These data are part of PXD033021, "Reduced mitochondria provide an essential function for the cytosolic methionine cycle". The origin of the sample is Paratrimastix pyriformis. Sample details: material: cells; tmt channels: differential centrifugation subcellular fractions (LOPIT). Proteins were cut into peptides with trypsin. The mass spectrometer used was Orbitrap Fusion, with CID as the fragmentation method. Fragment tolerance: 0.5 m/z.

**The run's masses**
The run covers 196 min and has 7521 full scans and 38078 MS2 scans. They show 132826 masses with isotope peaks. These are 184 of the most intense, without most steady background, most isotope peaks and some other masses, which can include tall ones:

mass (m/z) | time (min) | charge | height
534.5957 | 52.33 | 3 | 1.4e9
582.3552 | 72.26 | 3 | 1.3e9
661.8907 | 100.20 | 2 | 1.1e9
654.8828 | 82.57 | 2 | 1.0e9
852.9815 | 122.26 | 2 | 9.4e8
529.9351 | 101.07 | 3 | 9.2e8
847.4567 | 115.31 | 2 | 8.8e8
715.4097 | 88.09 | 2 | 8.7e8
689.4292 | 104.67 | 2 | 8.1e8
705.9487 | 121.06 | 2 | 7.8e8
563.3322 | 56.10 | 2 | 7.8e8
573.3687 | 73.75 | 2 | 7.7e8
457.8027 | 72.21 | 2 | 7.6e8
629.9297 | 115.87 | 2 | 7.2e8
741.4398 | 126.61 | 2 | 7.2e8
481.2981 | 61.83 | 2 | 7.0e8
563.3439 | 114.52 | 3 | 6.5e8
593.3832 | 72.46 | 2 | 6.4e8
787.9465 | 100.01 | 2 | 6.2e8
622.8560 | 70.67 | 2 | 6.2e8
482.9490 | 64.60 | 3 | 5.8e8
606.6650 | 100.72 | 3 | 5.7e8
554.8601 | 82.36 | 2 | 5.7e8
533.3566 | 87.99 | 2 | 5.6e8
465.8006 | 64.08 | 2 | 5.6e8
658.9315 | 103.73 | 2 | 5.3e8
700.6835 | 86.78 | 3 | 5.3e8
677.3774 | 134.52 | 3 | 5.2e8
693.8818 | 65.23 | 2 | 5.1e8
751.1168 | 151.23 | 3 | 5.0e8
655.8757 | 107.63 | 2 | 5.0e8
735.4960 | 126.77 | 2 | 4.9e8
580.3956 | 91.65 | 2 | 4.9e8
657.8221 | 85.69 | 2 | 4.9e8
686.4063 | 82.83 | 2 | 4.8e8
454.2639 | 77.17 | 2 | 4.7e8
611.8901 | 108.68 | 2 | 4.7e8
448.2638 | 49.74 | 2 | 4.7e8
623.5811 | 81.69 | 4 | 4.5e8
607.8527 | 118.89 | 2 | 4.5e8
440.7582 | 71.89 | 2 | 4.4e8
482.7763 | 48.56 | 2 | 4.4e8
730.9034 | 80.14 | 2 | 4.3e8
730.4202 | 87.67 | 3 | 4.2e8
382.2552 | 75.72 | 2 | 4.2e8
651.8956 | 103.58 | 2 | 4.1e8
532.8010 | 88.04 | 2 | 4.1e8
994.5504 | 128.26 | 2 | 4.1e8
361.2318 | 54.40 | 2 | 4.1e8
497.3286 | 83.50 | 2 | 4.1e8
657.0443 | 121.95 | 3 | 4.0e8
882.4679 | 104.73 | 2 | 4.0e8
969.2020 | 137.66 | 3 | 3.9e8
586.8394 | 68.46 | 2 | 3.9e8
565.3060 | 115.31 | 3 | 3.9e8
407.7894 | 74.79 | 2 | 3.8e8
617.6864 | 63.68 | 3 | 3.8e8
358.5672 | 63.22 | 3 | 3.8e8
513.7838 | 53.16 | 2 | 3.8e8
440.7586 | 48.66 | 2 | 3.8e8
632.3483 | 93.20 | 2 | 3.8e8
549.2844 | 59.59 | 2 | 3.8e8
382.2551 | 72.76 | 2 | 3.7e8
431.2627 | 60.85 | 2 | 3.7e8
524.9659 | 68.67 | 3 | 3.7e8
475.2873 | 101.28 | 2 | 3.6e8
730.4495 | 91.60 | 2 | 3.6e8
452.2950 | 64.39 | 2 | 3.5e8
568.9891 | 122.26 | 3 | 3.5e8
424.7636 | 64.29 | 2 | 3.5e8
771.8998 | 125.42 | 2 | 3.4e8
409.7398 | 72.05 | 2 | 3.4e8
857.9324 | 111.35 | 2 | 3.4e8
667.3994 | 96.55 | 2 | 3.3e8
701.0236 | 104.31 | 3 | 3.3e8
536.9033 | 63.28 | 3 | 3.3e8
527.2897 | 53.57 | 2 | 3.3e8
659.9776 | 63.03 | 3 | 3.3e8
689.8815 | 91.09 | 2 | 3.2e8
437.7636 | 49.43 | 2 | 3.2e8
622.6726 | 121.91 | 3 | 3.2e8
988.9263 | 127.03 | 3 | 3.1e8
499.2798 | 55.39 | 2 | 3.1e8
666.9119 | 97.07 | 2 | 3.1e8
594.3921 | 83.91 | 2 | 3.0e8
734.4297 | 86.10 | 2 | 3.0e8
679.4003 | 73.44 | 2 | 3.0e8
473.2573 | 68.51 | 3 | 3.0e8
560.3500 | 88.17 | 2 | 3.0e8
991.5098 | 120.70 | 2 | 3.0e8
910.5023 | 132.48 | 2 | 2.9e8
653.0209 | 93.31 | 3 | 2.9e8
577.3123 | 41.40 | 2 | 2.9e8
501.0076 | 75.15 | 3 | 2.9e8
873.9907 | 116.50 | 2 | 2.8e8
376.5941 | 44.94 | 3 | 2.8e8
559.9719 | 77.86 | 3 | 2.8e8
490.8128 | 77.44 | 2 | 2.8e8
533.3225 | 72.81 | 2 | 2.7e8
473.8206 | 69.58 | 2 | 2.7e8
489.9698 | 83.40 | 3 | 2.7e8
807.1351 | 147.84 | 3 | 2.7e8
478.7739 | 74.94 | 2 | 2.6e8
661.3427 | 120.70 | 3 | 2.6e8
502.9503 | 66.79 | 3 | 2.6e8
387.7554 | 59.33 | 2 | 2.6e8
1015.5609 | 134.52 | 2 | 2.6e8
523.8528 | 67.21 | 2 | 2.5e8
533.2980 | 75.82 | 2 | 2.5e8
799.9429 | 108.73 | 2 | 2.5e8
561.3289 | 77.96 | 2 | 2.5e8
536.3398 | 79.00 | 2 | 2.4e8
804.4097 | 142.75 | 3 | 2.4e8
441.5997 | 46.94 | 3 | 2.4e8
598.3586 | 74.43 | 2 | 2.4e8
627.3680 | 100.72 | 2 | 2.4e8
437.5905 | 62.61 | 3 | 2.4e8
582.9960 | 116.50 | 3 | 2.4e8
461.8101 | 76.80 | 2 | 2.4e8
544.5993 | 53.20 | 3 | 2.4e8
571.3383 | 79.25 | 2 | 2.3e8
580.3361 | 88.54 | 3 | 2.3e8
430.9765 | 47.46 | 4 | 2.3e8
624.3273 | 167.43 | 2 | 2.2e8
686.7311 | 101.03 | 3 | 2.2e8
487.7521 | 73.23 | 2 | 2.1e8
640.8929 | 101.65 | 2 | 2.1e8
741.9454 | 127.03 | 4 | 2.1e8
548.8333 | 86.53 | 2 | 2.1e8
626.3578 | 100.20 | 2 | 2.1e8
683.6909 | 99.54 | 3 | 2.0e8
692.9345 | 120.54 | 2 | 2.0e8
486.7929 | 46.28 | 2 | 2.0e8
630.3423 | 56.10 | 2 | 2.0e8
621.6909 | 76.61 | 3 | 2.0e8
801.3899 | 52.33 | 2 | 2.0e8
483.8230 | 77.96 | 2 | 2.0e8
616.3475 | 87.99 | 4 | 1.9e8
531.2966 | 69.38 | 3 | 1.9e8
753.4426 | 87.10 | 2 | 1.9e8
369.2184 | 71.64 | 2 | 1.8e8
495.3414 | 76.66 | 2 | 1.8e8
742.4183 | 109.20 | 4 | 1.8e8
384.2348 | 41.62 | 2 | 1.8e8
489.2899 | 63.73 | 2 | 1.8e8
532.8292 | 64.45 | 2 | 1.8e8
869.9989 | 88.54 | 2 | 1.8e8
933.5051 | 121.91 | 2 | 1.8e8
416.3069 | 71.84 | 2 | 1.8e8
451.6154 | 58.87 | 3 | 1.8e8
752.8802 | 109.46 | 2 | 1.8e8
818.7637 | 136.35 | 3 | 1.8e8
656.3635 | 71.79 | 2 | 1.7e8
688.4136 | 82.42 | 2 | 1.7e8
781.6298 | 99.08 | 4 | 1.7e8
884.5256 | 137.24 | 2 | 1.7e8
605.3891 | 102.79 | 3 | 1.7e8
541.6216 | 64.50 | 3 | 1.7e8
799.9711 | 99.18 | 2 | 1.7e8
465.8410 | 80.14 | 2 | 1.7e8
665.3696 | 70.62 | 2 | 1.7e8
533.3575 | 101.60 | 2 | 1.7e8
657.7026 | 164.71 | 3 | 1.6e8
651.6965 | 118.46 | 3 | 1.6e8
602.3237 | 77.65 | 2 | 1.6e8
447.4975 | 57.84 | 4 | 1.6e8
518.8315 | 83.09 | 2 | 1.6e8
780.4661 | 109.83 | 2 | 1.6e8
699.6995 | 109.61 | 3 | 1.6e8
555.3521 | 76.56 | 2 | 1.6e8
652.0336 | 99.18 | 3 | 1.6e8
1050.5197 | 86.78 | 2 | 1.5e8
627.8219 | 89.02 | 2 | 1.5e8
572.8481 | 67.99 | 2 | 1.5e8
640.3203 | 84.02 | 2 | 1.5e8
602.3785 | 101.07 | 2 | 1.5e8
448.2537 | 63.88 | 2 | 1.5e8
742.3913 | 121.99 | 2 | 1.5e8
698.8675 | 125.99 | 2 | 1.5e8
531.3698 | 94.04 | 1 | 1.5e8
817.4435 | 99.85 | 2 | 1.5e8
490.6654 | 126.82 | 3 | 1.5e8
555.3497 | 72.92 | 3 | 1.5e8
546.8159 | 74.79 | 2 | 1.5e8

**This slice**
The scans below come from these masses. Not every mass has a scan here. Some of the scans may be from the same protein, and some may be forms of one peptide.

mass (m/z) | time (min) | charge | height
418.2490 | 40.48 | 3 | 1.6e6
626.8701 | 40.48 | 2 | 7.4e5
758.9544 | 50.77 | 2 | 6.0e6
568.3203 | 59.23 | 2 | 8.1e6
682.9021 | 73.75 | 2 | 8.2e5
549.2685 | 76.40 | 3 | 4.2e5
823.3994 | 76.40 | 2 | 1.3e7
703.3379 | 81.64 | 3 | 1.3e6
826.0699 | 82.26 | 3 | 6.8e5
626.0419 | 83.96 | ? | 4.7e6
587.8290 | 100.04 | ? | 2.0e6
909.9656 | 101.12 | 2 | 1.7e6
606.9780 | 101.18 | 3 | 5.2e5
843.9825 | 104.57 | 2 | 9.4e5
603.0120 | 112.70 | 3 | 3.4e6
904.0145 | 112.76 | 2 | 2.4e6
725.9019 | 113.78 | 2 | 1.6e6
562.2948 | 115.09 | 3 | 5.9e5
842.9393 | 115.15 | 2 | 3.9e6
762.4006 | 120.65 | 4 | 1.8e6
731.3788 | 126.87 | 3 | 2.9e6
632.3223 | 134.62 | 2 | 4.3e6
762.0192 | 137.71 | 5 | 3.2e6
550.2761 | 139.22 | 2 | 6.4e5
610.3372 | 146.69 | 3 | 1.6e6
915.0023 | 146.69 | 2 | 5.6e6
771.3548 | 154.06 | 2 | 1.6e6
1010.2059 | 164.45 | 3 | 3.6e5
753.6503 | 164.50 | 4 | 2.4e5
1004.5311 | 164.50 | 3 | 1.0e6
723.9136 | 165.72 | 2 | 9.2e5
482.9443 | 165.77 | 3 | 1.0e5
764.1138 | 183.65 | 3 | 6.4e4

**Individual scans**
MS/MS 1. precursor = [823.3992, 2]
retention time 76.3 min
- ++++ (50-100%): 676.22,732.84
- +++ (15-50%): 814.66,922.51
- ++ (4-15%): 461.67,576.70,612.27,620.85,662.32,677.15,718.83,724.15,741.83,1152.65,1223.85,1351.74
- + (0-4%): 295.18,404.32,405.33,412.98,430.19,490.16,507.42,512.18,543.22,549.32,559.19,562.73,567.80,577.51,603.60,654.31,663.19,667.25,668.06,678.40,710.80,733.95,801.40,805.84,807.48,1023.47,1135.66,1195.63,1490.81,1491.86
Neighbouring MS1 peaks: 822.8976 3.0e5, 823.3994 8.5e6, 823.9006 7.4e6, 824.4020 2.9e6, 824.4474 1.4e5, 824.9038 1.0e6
Fragment ions: y2 +LY 295.18; b3 +[TMT6plex]-YRE 678.40; b4 +E 807.48; b5 +D 922.51; b5++ 461.67; b7 +TE 1152.65; b7++ 576.70; b8 +A 1223.85; b8++ 612.27; b9 +Q 1351.74; b9++ 676.22; b10++ +L 732.84; b7-H2O++ 567.80; parent-H2O++ 814.66
Assignment: [TMT6plex]-YREEDTEAQLY (confident)
Protein: Ubiquitinconjugating enzyme subfamily protein (PAPYR_6789, A0ABQ8UK41)

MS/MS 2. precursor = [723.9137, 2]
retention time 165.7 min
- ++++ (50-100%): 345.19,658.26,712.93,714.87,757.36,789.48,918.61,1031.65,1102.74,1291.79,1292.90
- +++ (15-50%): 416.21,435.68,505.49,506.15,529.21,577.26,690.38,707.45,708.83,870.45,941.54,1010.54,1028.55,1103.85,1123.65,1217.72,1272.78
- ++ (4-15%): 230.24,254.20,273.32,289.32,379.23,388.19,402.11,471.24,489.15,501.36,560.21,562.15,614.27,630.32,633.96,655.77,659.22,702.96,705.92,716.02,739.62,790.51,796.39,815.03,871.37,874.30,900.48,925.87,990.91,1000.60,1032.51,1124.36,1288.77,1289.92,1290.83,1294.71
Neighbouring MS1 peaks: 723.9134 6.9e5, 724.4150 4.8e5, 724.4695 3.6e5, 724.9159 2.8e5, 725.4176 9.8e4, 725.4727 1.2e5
Fragment ions: y4 506.15; y5 +A 577.26; y5++ 289.32; y6 +L 690.38; y7 +V 789.48; y8 +E 918.61; y9 +L 1031.65; y10 +A 1102.74; b1 +[TMT6plex]-D 345.19; b2 +A 416.21; b3 +L 529.21; b4 +E 658.26; b5 +V 757.36; b6 +L 870.45; b7 +A 941.54; b8 +S 1028.55; b10 +LM 1272.78; y3-NH3 402.11; y4-NH3 489.15; y5-NH3 560.21; y8-H2O 900.48; b8-H2O 1010.54; b9-H2O 1123.65; a2 388.19; a3 501.36; a4 630.32; a8 1000.60; parent-H2O++ 714.87; b4 13C 659.22; y7 13C 790.51; b6 13C 871.37; y9 13C 1032.51; y10 13C 1103.85
Assignment: [TMT6plex]-DALEVLASLMR (confident)
Protein: Ubiquitinconjugating enzyme subfamily protein (PAPYR_6789, A0ABQ8UK41)

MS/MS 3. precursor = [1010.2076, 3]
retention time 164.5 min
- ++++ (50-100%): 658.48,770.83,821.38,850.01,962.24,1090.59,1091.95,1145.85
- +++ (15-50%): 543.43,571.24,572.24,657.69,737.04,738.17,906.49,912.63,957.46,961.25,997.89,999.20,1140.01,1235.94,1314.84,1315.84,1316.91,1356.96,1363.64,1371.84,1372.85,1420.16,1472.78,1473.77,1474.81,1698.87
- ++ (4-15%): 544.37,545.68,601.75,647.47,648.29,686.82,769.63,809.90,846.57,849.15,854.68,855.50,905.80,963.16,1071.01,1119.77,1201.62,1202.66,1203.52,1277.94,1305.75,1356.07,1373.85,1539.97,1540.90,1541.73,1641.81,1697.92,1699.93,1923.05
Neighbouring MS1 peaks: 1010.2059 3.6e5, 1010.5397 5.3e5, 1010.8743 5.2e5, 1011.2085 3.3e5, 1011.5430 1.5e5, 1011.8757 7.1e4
Fragment ions: y5 647.47; y7 +AQ 846.57; y9 +PF 1090.59; y13 1472.78; y13++ 737.04; y15++ +PA 821.38; y16 +G 1697.92; y17++ +L 905.80; b3 +[TMT6plex]-TLV 543.43; b19++ 1091.95; b5 or b13-H2O++ 769.63; b3 13C 544.37; y13 13C 1473.77
Assignment: [TMT6plex]-TLVPEM[Oxidation]GPFLGPAPADVPFAQETELR selected as M+1 (tentative); alternatively [TMT6plex]-TLVPEMGPFLGP[Oxidation]APADVPFAQETELR selected as M+1 (doubtful)
Protein: Uncharacterized protein (PAPYR_4673, A0ABQ8UJH8), if the peptide is right

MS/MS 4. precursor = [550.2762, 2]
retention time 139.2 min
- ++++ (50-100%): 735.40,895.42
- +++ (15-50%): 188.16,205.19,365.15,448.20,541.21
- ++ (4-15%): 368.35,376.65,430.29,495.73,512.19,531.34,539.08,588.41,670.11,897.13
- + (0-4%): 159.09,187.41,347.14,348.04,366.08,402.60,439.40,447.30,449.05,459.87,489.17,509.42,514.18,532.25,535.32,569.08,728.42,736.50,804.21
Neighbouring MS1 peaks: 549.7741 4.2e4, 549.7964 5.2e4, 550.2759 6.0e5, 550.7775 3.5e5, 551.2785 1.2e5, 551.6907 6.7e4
Fragment ions: y1 +W 205.19; y2 +C[Carbamidomethyl] 365.15; y3 +F 512.19; b2 +[TMT6plex]-SL 430.29; b3 +T 531.34; b4 +G 588.41; b5 +F 735.40; b6 +C[Carbamidomethyl] 895.42; y1-NH3 188.16; y2-H2O 347.14; parent-H2O++ 541.21; imm W 159.09; y2 13C 366.08; b3 13C 532.25; b5 13C 736.50
Assignment: [TMT6plex]-SLTGFC[Carbamidomethyl]W (confident)
Protein: Ubiquitinconjugating enzyme subfamily protein (PAPYR_6789, A0ABQ8UK41)

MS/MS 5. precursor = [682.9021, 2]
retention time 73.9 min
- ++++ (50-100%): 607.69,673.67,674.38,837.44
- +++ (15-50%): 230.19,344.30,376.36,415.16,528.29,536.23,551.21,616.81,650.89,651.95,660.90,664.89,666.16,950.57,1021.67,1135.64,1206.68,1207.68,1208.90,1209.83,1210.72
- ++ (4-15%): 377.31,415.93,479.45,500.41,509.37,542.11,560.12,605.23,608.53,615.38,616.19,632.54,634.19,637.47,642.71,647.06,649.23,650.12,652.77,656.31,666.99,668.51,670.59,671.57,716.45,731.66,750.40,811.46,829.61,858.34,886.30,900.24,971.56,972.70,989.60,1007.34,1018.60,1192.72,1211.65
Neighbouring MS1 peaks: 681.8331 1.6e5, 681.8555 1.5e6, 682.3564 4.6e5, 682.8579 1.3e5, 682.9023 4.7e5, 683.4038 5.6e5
Fragment ions: y1 +K[TMT6plex] 376.36; y2 +C[Carbamidomethyl] 536.23; y3 +I 649.23; y4 +T 750.40; y5 +S 837.44; y6 +I 950.57; y7 +A 1021.67; b1 +[TMT6plex]-N 344.30; b2 +A 415.16; b3 +I 528.29; b4 +S 615.38; b5 +T 716.45; b6 +I 829.61; b7 +C[Carbamidomethyl] 989.60; y3-NH3 632.54; b6-H2O 811.46; b7-H2O 971.56; a3 500.41; parent-H2O++ 674.38
Assignment: [TMT6plex]-NAISTIC[Carbamidomethyl]K[TMT6plex] (confident)
Protein: Ubiquitinconjugating enzyme subfamily protein (PAPYR_6789, A0ABQ8UK41)

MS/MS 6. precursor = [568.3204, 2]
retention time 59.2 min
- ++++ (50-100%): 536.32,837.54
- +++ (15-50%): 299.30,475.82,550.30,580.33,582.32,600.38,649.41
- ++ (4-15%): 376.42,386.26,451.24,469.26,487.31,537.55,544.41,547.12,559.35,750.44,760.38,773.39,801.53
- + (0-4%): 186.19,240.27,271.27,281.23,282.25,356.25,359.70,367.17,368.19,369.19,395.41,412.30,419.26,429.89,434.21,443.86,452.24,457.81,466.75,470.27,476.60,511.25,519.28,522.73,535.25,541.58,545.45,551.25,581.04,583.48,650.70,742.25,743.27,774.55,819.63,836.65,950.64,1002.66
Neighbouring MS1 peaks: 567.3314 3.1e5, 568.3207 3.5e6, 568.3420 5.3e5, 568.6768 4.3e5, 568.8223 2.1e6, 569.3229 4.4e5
Relative to scan 5, this peptide measures about 229.16 Da lighter. Shared peaks include that scan's y1, y2, y3, y4, y5 and y6. Moved by the same mass: that scan's b2 to 186.19, b3 to 299.30, b4 to 386.26, b5 to 487.31, b6 to 600.38.
Fragment ions: y1 +K[TMT6plex] 376.42; y2 +C[Carbamidomethyl] 536.32; y3 +I 649.41; y4 +T 750.44; y5 +S 837.54; y5++ 419.26; y6 +I 950.64; y6++ 475.82; b2 +NA 186.19; b3 +I 299.30; b4 +S 386.26; b5 +T 487.31; b6 +I 600.38; b7 +C[Carbamidomethyl] 760.38; b3-H2O 281.23; b3-NH3 282.25; b5-H2O 469.26; b6-H2O 582.32; a3 271.27; parent-H2O++ 559.35
Assignment: NAISTIC[Carbamidomethyl]K[TMT6plex] (confident)
Protein: Ubiquitinconjugating enzyme subfamily protein (PAPYR_6789, A0ABQ8UK41)

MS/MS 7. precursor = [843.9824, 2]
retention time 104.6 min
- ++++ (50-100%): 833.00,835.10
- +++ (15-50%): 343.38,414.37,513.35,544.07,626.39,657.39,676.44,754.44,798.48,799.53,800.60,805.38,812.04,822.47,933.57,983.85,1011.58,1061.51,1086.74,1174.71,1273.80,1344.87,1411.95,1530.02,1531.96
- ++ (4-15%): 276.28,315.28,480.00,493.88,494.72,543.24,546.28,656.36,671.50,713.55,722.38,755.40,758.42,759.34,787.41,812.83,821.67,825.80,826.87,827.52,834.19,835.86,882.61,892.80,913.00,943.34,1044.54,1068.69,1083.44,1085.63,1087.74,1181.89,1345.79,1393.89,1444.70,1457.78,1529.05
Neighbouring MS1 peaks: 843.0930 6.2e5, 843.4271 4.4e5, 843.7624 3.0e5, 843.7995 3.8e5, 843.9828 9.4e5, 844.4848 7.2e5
Fragment ions: y2 +TR 276.28; y6 676.44; y7 +E 805.38; y8 +Q 933.57; y9 +Q 1061.51; y10 +L 1174.71; y11 +V 1273.80; y12 +A 1344.87; b1 +[TMT6plex]-L 343.38; b2 +A 414.37; b3 +V 513.35; b4 +L 626.39; b5 +Q 754.44; b6 +Q 882.61; b7 +E 1011.58; b8 +G 1068.69; b9 +L 1181.89; b11 +TE 1411.95; y7-H2O 787.41; y9-NH3 1044.54; b11-H2O 1393.89; a1 315.28; parent-H2O++ 835.10; b5 13C 755.40; y12 13C 1345.79
Assignment: [TMT6plex]-LAVLQQEGLTETR (confident)
Protein: Radial spoke head protein 9 homolog (PAPYR_6266, A0ABQ8UFW8)

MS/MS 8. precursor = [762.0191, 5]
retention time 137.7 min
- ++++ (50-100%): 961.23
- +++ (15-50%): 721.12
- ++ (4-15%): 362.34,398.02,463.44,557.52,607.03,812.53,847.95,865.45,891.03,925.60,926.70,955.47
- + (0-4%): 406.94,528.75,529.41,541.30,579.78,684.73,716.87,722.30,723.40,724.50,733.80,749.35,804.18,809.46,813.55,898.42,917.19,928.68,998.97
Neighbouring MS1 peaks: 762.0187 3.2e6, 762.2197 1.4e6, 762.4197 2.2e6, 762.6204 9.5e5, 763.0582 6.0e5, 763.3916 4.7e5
Fragment ions: y6++ 557.52; y7++ +V 607.03; y14+++ 733.80; y17+++ +DNL 847.95; y18+++ +E 891.03; y19+++ +L 928.68; y20+++ +P 961.23; b3 +[TMT6plex]-LPT 541.30; b6 +ISA 812.53; b7 +L 925.60; b5-H2O 723.40; b6-H2O++ 398.02; b5-H2O 13C 724.50; b7 13C 926.70
Assignment: [TMT6plex]-LPTISALPLEDNLM[Oxidation]EWHC[Carbamidomethyl]NLVGPEK[TMT6plex]PK[TMT6plex] selected as M+1 (fairly confident)
Protein: Ubiquitinconjugating enzyme subfamily protein (PAPYR_6789, A0ABQ8UK41)

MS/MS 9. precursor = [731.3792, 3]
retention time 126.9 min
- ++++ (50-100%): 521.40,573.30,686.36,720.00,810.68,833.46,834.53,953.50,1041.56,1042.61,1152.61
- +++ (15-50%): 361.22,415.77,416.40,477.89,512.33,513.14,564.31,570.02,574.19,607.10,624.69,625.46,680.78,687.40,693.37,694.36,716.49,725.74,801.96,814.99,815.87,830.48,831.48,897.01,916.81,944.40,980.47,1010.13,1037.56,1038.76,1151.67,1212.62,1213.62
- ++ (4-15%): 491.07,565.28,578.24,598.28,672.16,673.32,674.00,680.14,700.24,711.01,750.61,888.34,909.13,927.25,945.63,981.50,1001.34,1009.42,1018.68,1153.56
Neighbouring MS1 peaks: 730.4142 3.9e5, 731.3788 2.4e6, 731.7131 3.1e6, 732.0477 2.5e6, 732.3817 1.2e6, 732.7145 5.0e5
Fragment ions: y4 564.31; y5 +E 693.37; y6 +H 830.48; y6++ 415.77; y8 +PN 1041.56; y8++ 521.40; y9++ +N 578.24; y10 +G 1212.62; y10++ 607.10; y13++ +LFF 810.68; y15++ +PD 916.81; b1 +[TMT6plex]-M 361.22; b3 +PD 573.30; b4 +L 686.36; b5 +F 833.46; b6 +F 980.47; b7 +G 1037.56; b8 +N 1151.67; b11++ +PNH 750.61; b12++ +E 814.99; b15++ +YII 1009.42; y4 13C 565.28; b3 13C 574.19; b4 13C 687.40; y5 13C 694.36; y6 13C 831.48; b5 13C 834.53; b6 13C 981.50; b7 13C 1038.76
Assignment: [TMT6plex]-MPDLFFGNPNHEYIIR (confident)
Protein: Radial spoke head protein 9 homolog (PAPYR_6266, A0ABQ8UFW8)

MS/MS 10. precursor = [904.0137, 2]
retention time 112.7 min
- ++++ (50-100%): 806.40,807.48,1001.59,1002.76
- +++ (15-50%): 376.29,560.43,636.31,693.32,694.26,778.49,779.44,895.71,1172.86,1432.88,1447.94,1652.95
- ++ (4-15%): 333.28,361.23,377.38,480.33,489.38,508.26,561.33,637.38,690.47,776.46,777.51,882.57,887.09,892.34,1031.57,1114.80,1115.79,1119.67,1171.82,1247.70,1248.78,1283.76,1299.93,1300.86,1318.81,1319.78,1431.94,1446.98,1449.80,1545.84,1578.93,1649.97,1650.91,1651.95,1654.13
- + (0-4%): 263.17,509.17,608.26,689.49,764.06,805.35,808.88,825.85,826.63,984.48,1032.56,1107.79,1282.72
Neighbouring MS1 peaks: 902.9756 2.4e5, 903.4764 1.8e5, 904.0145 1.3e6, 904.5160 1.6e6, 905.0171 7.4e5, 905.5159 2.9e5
Fragment ions: y1 +K[TMT6plex] 376.29; y2 +L 489.38; y3 +A 560.43; y4 +E 689.49; y5 +S 776.46; y7 +PQ 1001.59; y8 +L 1114.80; y9 +G 1171.82; b1 +[TMT6plex]-M 361.23; b2 +F 508.26; b3 +Q 636.31; b4 +G 693.32; b5 +L 806.40; b7 +PQ 1031.57; b9 +SE 1247.70; b10 +A 1318.81; y7-NH3 984.48; y10-NH3 1282.72; a1 333.28; a2 480.33; a3 608.26; a5 778.49; y1 13C 377.38; b2 13C 509.17; y3 13C 561.33; y5 13C 777.51; b7 13C 1032.56
Assignment: [TMT6plex]-MFQGLPQSEALK[TMT6plex] (confident)
Protein: Radial spoke head protein 9 homolog (PAPYR_6266, A0ABQ8UFW8)

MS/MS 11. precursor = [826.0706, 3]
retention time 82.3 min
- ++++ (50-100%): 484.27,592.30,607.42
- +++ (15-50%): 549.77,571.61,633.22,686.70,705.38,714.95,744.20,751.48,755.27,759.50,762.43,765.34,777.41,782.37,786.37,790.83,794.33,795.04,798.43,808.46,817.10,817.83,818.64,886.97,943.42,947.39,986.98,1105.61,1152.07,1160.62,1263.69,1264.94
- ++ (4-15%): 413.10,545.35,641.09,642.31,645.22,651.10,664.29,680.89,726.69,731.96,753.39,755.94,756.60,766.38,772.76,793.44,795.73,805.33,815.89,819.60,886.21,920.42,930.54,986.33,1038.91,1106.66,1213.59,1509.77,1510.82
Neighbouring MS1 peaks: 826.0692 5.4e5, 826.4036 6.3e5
Fragment ions: y6 592.30; y7 +I 705.38; y9 +EL 947.39; y11 +GT 1105.61; y13 +SA 1263.69; y15 +MD 1509.77; y15++ 755.27; b8++ 484.27; b9++ +M 549.77; b10 +D 1213.59; b10++ 607.42; b11++ +S 651.10; b12++ +A 686.70; b13++ +G 714.95; b14++ +T 765.34; b17++ +ELI 943.42; b18++ +S 986.98; y9-NH3 930.54; b14-H2O++ 756.60; y11 13C 1106.66; y15 13C 1510.82
Assignment: [TMT6plex]-RPSGPGADMDSAGTELISGSADR (confident)
Protein: Uncharacterized protein (PAPYR_4142, A0ABQ8UKK9)

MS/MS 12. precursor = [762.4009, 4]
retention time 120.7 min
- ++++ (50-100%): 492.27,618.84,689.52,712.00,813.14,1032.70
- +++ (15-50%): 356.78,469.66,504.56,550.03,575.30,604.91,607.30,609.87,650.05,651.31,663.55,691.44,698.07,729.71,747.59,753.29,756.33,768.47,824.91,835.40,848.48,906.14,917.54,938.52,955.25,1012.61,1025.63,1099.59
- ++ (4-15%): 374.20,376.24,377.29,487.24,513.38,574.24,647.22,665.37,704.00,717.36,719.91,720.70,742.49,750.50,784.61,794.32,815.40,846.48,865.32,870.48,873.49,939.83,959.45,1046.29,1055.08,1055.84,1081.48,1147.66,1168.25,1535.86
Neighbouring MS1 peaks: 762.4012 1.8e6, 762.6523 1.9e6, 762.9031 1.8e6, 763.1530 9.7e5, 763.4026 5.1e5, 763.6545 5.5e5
Fragment ions: y1 +K[TMT6plex] 376.24; y2 +Q 504.56; y3 +A 575.30; y4++ +H 356.78; y6 +PE 938.52; y7 +S 1025.63; y7++ 513.38; y9++ +YI 651.31; y11++ +PI 756.33; y12++ +I 813.14; y13++ +W 906.14; b4 665.37; b5 +E 794.32; b7 +AF 1012.61; b8 +S 1099.59; b9++ +H 618.84; b10++ +W 712.00; b11 +I 1535.86; b11++ 768.47; b13++ +PI 873.49; b14++ +Y 955.25; b16++ +IS 1055.08; b18++ +PE 1168.25; b19+++ +H 824.91; y11-H2O++ 747.59; b8-H2O 1081.48; b16-H2O++ 1046.29; b6-NH3 or b20+++ 848.48; b6 or b13-NH3++ 865.32
Assignment: [TMT6plex]-SAYNEAFSHWIPIYISPEHAQK[TMT6plex] (confident)
Protein: Ubiquitinconjugating enzyme subfamily protein (PAPYR_6789, A0ABQ8UK41)

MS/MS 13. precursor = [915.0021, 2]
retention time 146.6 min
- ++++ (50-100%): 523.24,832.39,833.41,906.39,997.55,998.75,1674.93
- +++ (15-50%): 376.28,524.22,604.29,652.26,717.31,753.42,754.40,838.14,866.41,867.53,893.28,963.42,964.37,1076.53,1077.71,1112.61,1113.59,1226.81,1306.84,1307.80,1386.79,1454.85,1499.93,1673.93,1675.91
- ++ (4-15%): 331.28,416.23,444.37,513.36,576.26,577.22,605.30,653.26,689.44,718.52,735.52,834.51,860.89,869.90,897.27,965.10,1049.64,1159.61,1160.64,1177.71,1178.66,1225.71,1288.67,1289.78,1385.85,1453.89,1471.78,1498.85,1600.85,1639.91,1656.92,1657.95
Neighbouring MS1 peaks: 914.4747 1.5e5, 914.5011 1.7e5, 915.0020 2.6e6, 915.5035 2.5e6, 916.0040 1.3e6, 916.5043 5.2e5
Fragment ions: y1 +K[TMT6plex] 376.28; y2 +F 523.24; y3 +E 652.26; y4 +T 753.42; y5 +L 866.41; y6 +M 997.55; y7 +D 1112.61; y8 +L 1225.71; y9 +C[Carbamidomethyl] 1385.85; y10 +L 1498.85; b1 +[TMT6plex]-T 331.28; b2 +L 444.37; b3 +C[Carbamidomethyl] 604.29; b4 +L 717.31; b5 +D 832.39; b6 +M 963.42; b7 +L 1076.53; b8 +T 1177.71; b10 +EF 1453.89; y4-H2O 735.52; b8-H2O 1159.61; b8-NH3 1160.64; b9-H2O 1288.67; a2 416.23; a3 576.26; a4 689.44; parent-H2O++ 906.39; y2 13C 524.22; b3 13C 605.30; y3 13C 653.26; b5 13C 833.41; b6 13C 964.37
Assignment: [TMT6plex]-TLC[Carbamidomethyl]LDMLTEFK[TMT6plex] (confident)
Protein: Ubiquitinconjugating enzyme subfamily protein (PAPYR_6789, A0ABQ8UK41)

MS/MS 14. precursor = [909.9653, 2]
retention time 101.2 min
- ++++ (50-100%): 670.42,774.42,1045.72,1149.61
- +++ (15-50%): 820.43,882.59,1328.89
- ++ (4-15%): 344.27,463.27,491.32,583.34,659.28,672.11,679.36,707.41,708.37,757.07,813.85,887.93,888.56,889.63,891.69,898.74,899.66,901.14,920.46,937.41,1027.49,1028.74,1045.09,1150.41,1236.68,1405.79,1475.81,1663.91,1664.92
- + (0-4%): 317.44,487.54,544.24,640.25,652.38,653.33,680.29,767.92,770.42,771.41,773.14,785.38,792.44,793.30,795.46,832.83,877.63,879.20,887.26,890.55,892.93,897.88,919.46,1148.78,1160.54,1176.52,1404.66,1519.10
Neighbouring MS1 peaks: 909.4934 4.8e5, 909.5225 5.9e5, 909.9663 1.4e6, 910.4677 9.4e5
Fragment ions: y5 583.34; y6 +S 670.42; y7 +D 785.38; y8 +P 882.59; y9 +Y 1045.72; y10 +D 1160.54; y12 +PA 1328.89; y13 +F 1475.81; b1 +[TMT6plex]-N 344.27; b2 +F 491.32; b4 +PA 659.28; b5 +D 774.42; b6 +Y 937.41; b8 +PD 1149.61; b9 +S 1236.68; y6-H2O 652.38; y9-H2O 1027.49; b6-H2O 919.46; b6-NH3 920.46; a2 463.27; parent-H2O++ 901.14
Assignment: [TMT6plex]-NFPADYPDSPPTLR (confident)
Protein: Ubiquitinconjugating enzyme subfamily protein (PAPYR_6789, A0ABQ8UK41)

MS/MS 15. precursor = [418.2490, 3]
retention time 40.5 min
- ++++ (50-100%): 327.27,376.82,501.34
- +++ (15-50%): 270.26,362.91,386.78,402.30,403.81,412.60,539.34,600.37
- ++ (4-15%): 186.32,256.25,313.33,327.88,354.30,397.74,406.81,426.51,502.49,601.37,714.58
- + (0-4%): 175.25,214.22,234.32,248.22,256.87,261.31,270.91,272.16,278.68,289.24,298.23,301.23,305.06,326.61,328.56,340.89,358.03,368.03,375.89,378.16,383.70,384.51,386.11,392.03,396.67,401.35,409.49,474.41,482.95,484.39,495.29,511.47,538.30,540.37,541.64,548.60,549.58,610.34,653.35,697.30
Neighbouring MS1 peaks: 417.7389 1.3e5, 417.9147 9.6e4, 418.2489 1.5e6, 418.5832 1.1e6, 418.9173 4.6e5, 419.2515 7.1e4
Fragment ions: y1 +R 175.25; y2 +N 289.24; y4 +VL 501.34; y5 +V 600.37; y6 +N 714.58; b3 +[TMT6plex]-ATH 539.34; b3++ 270.26; b4++ +N 327.27; b5++ +V 376.82; b7++ +VL 482.95; y3 or b2 402.30; parent-H2O+++ 412.60; y4 13C 502.49; b3 13C 540.37; y5 13C 601.37
Assignment: [TMT6plex]-ATHNVVLNR (confident)
Protein: Radial spoke head protein 9 homolog (PAPYR_6266, A0ABQ8UFW8)

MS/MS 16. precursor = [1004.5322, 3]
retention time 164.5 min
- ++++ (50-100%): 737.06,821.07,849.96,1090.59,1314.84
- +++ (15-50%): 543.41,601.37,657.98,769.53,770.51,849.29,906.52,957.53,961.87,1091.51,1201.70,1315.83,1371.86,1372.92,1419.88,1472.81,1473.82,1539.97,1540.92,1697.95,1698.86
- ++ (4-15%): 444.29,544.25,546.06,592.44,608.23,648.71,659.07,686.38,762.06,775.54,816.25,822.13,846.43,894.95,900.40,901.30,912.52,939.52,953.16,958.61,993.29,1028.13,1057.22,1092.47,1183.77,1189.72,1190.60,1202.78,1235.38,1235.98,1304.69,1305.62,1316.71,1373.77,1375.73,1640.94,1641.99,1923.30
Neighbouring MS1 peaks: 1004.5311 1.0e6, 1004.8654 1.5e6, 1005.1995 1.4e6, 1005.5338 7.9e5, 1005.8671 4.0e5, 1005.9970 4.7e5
Fragment ions: y6 775.54; y7 +A 846.43; y9 +PF 1090.59; y9++ 546.06; y10 +V 1189.72; y11 +D 1304.69; y12 +A 1375.73; y13 +P 1472.81; y13++ 737.06; y15 +PA 1640.94; y15++ 821.07; y16 +G 1697.95; y16++ 849.29; y19++ +PFL 1028.13; y23++ 1235.38; b2 +[TMT6plex]-TL 444.29; b3 +V 543.41; b5 +PE 769.53; b7 +MG 957.53; b9 +PF 1201.70; b9++ 601.37; b10 +L 1314.84; b10++ 657.98; b11 +G 1371.86; b13 +PA 1539.97; b13++ 770.51; b17++ 961.87; b7-H2O 939.52; b3 13C 544.25; b7 13C 958.61; y9 13C 1091.51; y10 13C 1190.60; b9 13C 1202.78; y11 13C 1305.62; b10 13C 1315.83; b11 13C 1372.92; b13 13C 1540.92; y16 13C 1698.86
Assignment: [TMT6plex]-TLVPEMGPFLGPAPADVPFAQETELR (confident)
Protein: Uncharacterized protein (PAPYR_4673, A0ABQ8UJH8)

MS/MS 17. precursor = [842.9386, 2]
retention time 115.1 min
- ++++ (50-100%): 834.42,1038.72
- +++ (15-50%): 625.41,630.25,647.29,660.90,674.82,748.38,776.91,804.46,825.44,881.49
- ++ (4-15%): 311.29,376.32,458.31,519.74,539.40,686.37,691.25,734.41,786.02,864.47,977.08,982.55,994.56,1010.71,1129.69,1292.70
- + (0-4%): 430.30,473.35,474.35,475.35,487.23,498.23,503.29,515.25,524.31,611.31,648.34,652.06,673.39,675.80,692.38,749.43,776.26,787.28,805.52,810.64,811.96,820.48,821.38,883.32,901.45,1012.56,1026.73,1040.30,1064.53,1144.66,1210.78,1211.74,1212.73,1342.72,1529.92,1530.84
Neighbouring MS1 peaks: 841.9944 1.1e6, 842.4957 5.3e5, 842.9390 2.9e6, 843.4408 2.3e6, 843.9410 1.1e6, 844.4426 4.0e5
Fragment ions: y6 647.29; y8 +PH 881.49; y9 +L 994.56; y12 +C[Carbamidomethyl]TS 1342.72; b2 +[TMT6plex]-LC[Carbamidomethyl] 503.29; b4 +TS 691.25; b5 +L 804.46; b6 +P 901.45; b7 +H 1038.72; b9++ +PN 625.41; b10++ +V 674.82; b11++ +F 748.38; b12++ +G 776.91; y6-NH3 630.25; y8-NH3 864.47; y10-NH3 1064.53; b4-H2O 673.39; a7 1010.71; parent-H2O++ 834.42; y6 13C 648.34; b4 13C 692.38; b5 13C 805.52
Assignment: [TMT6plex]-LC[Carbamidomethyl]TSLPHPNVFGN (confident)
Protein: Ubiquitinconjugating enzyme subfamily protein (PAPYR_6789, A0ABQ8UK41)

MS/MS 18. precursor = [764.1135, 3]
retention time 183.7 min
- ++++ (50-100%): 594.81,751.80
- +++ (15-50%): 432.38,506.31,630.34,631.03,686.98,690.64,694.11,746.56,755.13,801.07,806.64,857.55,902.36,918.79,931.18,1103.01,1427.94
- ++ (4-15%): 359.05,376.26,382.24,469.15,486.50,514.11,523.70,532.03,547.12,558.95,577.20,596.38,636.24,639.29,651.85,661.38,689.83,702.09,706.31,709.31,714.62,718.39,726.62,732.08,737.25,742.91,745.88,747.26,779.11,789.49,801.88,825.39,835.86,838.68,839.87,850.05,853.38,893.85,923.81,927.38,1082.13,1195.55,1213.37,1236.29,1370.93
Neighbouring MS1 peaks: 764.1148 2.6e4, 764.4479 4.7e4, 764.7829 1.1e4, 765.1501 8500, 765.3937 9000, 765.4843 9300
Relative to scan 2, the neutral mass is about 843.51 Da heavier. The peaks in common include that scan's y4, y5, y6, y7 and y8.
Fragment ions: y4 506.31; y5 +A 577.20; y6 +L 690.64; y7 +V 789.49; y8 +E 918.79; y13 1427.94; y13++ 714.62; y14++ +E 779.11; b3++ +[TMT6plex]-K[TMT6plex]FE 432.38; b6++ +PLD 594.81; b8++ +AL 686.98; b9++ +E 751.80; b10++ +V 801.07; b11++ +L 857.55; a3 835.86
Assignment: [TMT6plex]-K[TMT6plex]FEPLDALEVLASLMR (confident)
Protein: Ubiquitinconjugating enzyme subfamily protein (PAPYR_6789, A0ABQ8UK41)

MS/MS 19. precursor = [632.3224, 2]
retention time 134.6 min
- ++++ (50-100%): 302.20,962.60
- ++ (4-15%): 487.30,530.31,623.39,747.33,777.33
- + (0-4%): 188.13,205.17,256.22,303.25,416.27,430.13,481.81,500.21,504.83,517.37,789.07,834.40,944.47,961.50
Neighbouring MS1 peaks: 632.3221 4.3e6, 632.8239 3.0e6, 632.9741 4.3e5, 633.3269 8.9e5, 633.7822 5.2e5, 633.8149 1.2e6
Fragment ions: y1 +W 205.17; y2 +P 302.20; y4 +SQ 517.37; y6 +PY 777.33; b2 +[TMT6plex]-WA 487.30; b4 +PY 747.33; b5 +S 834.40; b6 +Q 962.60; parent-H2O++ 623.39
Assignment: [TMT6plex]-WAPYSQPW (confident)
Protein: Ubiquitinconjugating enzyme subfamily protein (PAPYR_6789, A0ABQ8UK41)

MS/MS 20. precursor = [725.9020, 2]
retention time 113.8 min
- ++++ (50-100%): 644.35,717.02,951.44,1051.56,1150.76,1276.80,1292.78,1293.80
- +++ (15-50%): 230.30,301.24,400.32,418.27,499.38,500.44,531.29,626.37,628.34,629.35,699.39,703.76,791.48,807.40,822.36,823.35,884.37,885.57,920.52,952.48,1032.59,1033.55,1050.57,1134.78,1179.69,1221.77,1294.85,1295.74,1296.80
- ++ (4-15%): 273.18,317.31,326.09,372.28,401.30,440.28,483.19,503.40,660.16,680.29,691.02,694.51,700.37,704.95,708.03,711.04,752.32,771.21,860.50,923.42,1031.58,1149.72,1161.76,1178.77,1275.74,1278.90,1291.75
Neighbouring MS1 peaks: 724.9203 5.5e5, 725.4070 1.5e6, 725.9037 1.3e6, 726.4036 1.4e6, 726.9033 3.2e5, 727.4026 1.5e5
Fragment ions: y6 807.40; y7 +I 920.52; y8 +L 1033.55; b1 +[TMT6plex]-S 317.31; b2 +T 418.27; b3 +L 531.29; b4 +I 644.35; b5 +F 791.48; b6 +C[Carbamidomethyl] 951.44; b8 +PL 1161.76; b9 +D 1276.80; y2-NH3 273.18; y4-NH3 483.19; b2-H2O 400.32; b4-H2O 626.37; a3 503.40; parent-H2O++ 717.02; b2-H2O 13C 401.30; b6 13C 952.48
Assignment: [TMT6plex]-STLIFC[Carbamidomethyl]PLDR (confident)
Protein: Uncharacterized protein (PAPYR_4673, A0ABQ8UJH8)

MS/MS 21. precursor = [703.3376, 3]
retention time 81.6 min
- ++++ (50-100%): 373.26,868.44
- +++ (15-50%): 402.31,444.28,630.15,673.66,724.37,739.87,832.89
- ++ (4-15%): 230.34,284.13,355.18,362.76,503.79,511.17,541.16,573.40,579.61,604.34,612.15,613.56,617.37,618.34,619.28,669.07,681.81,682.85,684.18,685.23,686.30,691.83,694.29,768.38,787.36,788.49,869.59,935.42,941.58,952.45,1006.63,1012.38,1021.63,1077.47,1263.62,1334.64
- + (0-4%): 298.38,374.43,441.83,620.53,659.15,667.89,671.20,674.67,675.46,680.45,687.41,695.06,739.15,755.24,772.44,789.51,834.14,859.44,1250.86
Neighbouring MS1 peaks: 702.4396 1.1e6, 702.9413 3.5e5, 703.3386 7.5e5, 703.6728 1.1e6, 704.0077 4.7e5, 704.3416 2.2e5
Fragment ions: y4 373.26; y5 +A 444.28; y6 +E 573.40; y7 +G 630.15; y9 +AA 772.44; b2 +[TMT6plex]-TA 402.31; b5 +PPQ 724.37; b5++ 362.76; b8 +PAE 1021.63; b10++ +GE 604.34; b11++ +E 669.07; b13++ +AA 739.87; b14++ +G 768.38; b15++ +E 832.89; b16++ +A 868.44; b18++ +PA 952.45; y4-H2O 355.18; b16-H2O++ 859.44; y4 13C 374.43
Assignment: [TMT6plex]-TAPPQPAEGEEAAGEAPADA (fairly confident)
Protein: Radial spoke head protein 9 homolog (PAPYR_6266, A0ABQ8UFW8)

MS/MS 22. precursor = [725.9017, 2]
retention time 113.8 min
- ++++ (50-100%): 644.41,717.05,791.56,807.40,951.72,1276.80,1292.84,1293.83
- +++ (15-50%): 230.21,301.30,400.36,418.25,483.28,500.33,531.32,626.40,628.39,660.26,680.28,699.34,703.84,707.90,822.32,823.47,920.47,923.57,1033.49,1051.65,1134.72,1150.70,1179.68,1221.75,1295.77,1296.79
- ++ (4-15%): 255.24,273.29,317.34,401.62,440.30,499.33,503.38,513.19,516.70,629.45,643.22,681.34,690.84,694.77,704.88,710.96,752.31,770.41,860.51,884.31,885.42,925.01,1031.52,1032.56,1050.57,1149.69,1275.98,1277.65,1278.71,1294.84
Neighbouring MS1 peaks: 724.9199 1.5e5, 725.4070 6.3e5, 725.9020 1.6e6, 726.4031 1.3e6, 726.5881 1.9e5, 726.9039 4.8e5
Same precursor as scan 20 and at about the same time. Recurring here: that scan's b2, b3, b4, b5, b9, y6, y7 and y8.
Fragment ions: y4 500.33; y5 +C[Carbamidomethyl] 660.26; y6 +F 807.40; y7 +I 920.47; y8 +L 1033.49; y9 +T 1134.72; b1 +[TMT6plex]-S 317.34; b2 +T 418.25; b3 +L 531.32; b4 +I 644.41; b5 +F 791.56; b9 1276.80; y4-NH3 483.28; b2-H2O 400.36; b4-H2O 626.40; a3 503.38; a6 923.57; parent-H2O++ 717.05; b9 13C 1277.65
Assignment: [TMT6plex]-STLIFC[Carbamidomethyl]PLDR (confident)
Protein: Uncharacterized protein (PAPYR_4673, A0ABQ8UJH8)

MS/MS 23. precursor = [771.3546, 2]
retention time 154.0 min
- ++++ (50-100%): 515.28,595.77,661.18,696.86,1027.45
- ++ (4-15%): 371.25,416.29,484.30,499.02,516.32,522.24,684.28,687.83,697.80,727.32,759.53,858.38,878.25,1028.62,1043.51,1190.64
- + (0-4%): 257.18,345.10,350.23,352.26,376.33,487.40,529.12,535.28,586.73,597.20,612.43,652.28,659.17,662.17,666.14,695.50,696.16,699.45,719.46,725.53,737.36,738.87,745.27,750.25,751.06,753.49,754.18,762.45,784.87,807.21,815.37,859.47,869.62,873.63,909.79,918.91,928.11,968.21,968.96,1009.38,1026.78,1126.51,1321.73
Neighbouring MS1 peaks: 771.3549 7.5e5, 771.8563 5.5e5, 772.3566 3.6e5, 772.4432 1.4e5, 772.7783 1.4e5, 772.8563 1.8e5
Fragment ions: y3 +MAM 352.26; y6 +GQF 684.28; y7 +M 815.37; y9 +PD 1027.45; b2 +[TMT6plex]-DA 416.29; b3 +V 515.28; b5 +PD 727.32; b6 +M 858.38; b8 +GQ 1043.51; b9 +F 1190.64; b10 +M 1321.73; a3 487.40; parent-H2O++ 762.45; b3 13C 516.32; b6 13C 859.47; y9 13C 1028.62
Assignment: [TMT6plex]-DAVPDMGQFMAM (confident)
Protein: Ubiquitinconjugating enzyme subfamily protein (PAPYR_6789, A0ABQ8UK41)

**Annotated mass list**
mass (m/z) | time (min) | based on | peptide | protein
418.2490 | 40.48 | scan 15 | [TMT6plex]-ATHNVVLNR | Radial spoke head protein 9 homolog (A0ABQ8UFW8)
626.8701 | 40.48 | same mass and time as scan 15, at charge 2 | [TMT6plex]-ATHNVVLNR | Radial spoke head protein 9 homolog (A0ABQ8UFW8)
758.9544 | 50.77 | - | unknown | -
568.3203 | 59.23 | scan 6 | NAISTIC[Carbamidomethyl]K[TMT6plex] | Ubiquitinconjugating enzyme subfamily protein (A0ABQ8UK41)
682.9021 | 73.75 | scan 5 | [TMT6plex]-NAISTIC[Carbamidomethyl]K[TMT6plex] | Ubiquitinconjugating enzyme subfamily protein (A0ABQ8UK41)
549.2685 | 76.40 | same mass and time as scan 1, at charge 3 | [TMT6plex]-YREEDTEAQLY | Ubiquitinconjugating enzyme subfamily protein (A0ABQ8UK41)
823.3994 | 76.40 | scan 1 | [TMT6plex]-YREEDTEAQLY | Ubiquitinconjugating enzyme subfamily protein (A0ABQ8UK41)
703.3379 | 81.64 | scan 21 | [TMT6plex]-TAPPQPAEGEEAAGEAPADA | Radial spoke head protein 9 homolog (A0ABQ8UFW8)
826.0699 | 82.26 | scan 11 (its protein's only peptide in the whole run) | [TMT6plex]-RPSGPGADMDSAGTELISGSADR | Uncharacterized protein (A0ABQ8UKK9) (rests on one peptide)
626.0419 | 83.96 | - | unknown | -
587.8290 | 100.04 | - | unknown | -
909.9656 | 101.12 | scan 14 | [TMT6plex]-NFPADYPDSPPTLR | Ubiquitinconjugating enzyme subfamily protein (A0ABQ8UK41)
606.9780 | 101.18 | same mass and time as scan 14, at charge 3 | [TMT6plex]-NFPADYPDSPPTLR | Ubiquitinconjugating enzyme subfamily protein (A0ABQ8UK41)
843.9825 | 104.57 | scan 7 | [TMT6plex]-LAVLQQEGLTETR | Radial spoke head protein 9 homolog (A0ABQ8UFW8)
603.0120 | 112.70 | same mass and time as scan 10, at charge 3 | [TMT6plex]-MFQGLPQSEALK[TMT6plex] | Radial spoke head protein 9 homolog (A0ABQ8UFW8)
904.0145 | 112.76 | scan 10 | [TMT6plex]-MFQGLPQSEALK[TMT6plex] | Radial spoke head protein 9 homolog (A0ABQ8UFW8)
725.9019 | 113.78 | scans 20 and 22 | [TMT6plex]-STLIFC[Carbamidomethyl]PLDR | Uncharacterized protein (A0ABQ8UJH8)
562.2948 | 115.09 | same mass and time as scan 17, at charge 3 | [TMT6plex]-LC[Carbamidomethyl]TSLPHPNVFGN | Ubiquitinconjugating enzyme subfamily protein (A0ABQ8UK41)
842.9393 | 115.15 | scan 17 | [TMT6plex]-LC[Carbamidomethyl]TSLPHPNVFGN | Ubiquitinconjugating enzyme subfamily protein (A0ABQ8UK41)
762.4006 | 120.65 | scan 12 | [TMT6plex]-SAYNEAFSHWIPIYISPEHAQK[TMT6plex] | Ubiquitinconjugating enzyme subfamily protein (A0ABQ8UK41)
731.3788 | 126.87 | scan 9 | [TMT6plex]-MPDLFFGNPNHEYIIR | Radial spoke head protein 9 homolog (A0ABQ8UFW8)
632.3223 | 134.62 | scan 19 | [TMT6plex]-WAPYSQPW | Ubiquitinconjugating enzyme subfamily protein (A0ABQ8UK41)
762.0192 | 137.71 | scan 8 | [TMT6plex]-LPTISALPLEDNLM[Oxidation]EWHC[Carbamidomethyl]NLVGPEK[TMT6plex]PK[TMT6plex] selected as M+1 | Ubiquitinconjugating enzyme subfamily protein (A0ABQ8UK41)
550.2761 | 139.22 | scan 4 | [TMT6plex]-SLTGFC[Carbamidomethyl]W | Ubiquitinconjugating enzyme subfamily protein (A0ABQ8UK41)
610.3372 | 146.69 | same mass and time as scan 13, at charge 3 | [TMT6plex]-TLC[Carbamidomethyl]LDMLTEFK[TMT6plex] | Ubiquitinconjugating enzyme subfamily protein (A0ABQ8UK41)
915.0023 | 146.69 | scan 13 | [TMT6plex]-TLC[Carbamidomethyl]LDMLTEFK[TMT6plex] | Ubiquitinconjugating enzyme subfamily protein (A0ABQ8UK41)
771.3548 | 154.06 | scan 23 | [TMT6plex]-DAVPDMGQFMAM | Ubiquitinconjugating enzyme subfamily protein (A0ABQ8UK41)
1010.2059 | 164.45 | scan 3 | [TMT6plex]-TLVPEM[Oxidation]GPFLGPAPADVPFAQETELR selected as M+1 (uncertain) | Uncharacterized protein (A0ABQ8UJH8), if the peptide is right
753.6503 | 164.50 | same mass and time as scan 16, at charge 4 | [TMT6plex]-TLVPEMGPFLGPAPADVPFAQETELR | Uncharacterized protein (A0ABQ8UJH8)
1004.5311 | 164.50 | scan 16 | [TMT6plex]-TLVPEMGPFLGPAPADVPFAQETELR | Uncharacterized protein (A0ABQ8UJH8)
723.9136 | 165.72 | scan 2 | [TMT6plex]-DALEVLASLMR | Ubiquitinconjugating enzyme subfamily protein (A0ABQ8UK41)
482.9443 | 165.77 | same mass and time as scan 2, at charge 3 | [TMT6plex]-DALEVLASLMR | Ubiquitinconjugating enzyme subfamily protein (A0ABQ8UK41)
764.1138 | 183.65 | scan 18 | [TMT6plex]-K[TMT6plex]FEPLDALEVLASLMR | Ubiquitinconjugating enzyme subfamily protein (A0ABQ8UK41)

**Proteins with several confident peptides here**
- Scans 1, 2, 4, 5, 6, 8, 12, 13, 14, 17, 18, 19 and 23: 12 peptides of Ubiquitinconjugating enzyme subfamily protein (PAPYR_6789, A0ABQ8UK41). These scans cover residues 36-70, 82-119, 145-155, 257-278, 285-292, 297-312, 329-335 and 371-382 of its 1479 residues.
- Scans 7, 9, 10, 15 and 21: 5 peptides of Radial spoke head protein 9 homolog (PAPYR_6266, A0ABQ8UFW8). These scans cover residues 94-109, 196-216, 232-244 and 340-359 of its 359 residues.
- Scans 16, 20 and 22: 2 peptides of Uncharacterized protein (PAPYR_4673, A0ABQ8UJH8). These scans cover residues 470-479 and 558-583 of its 788 residues. Scan 3 may belong here too.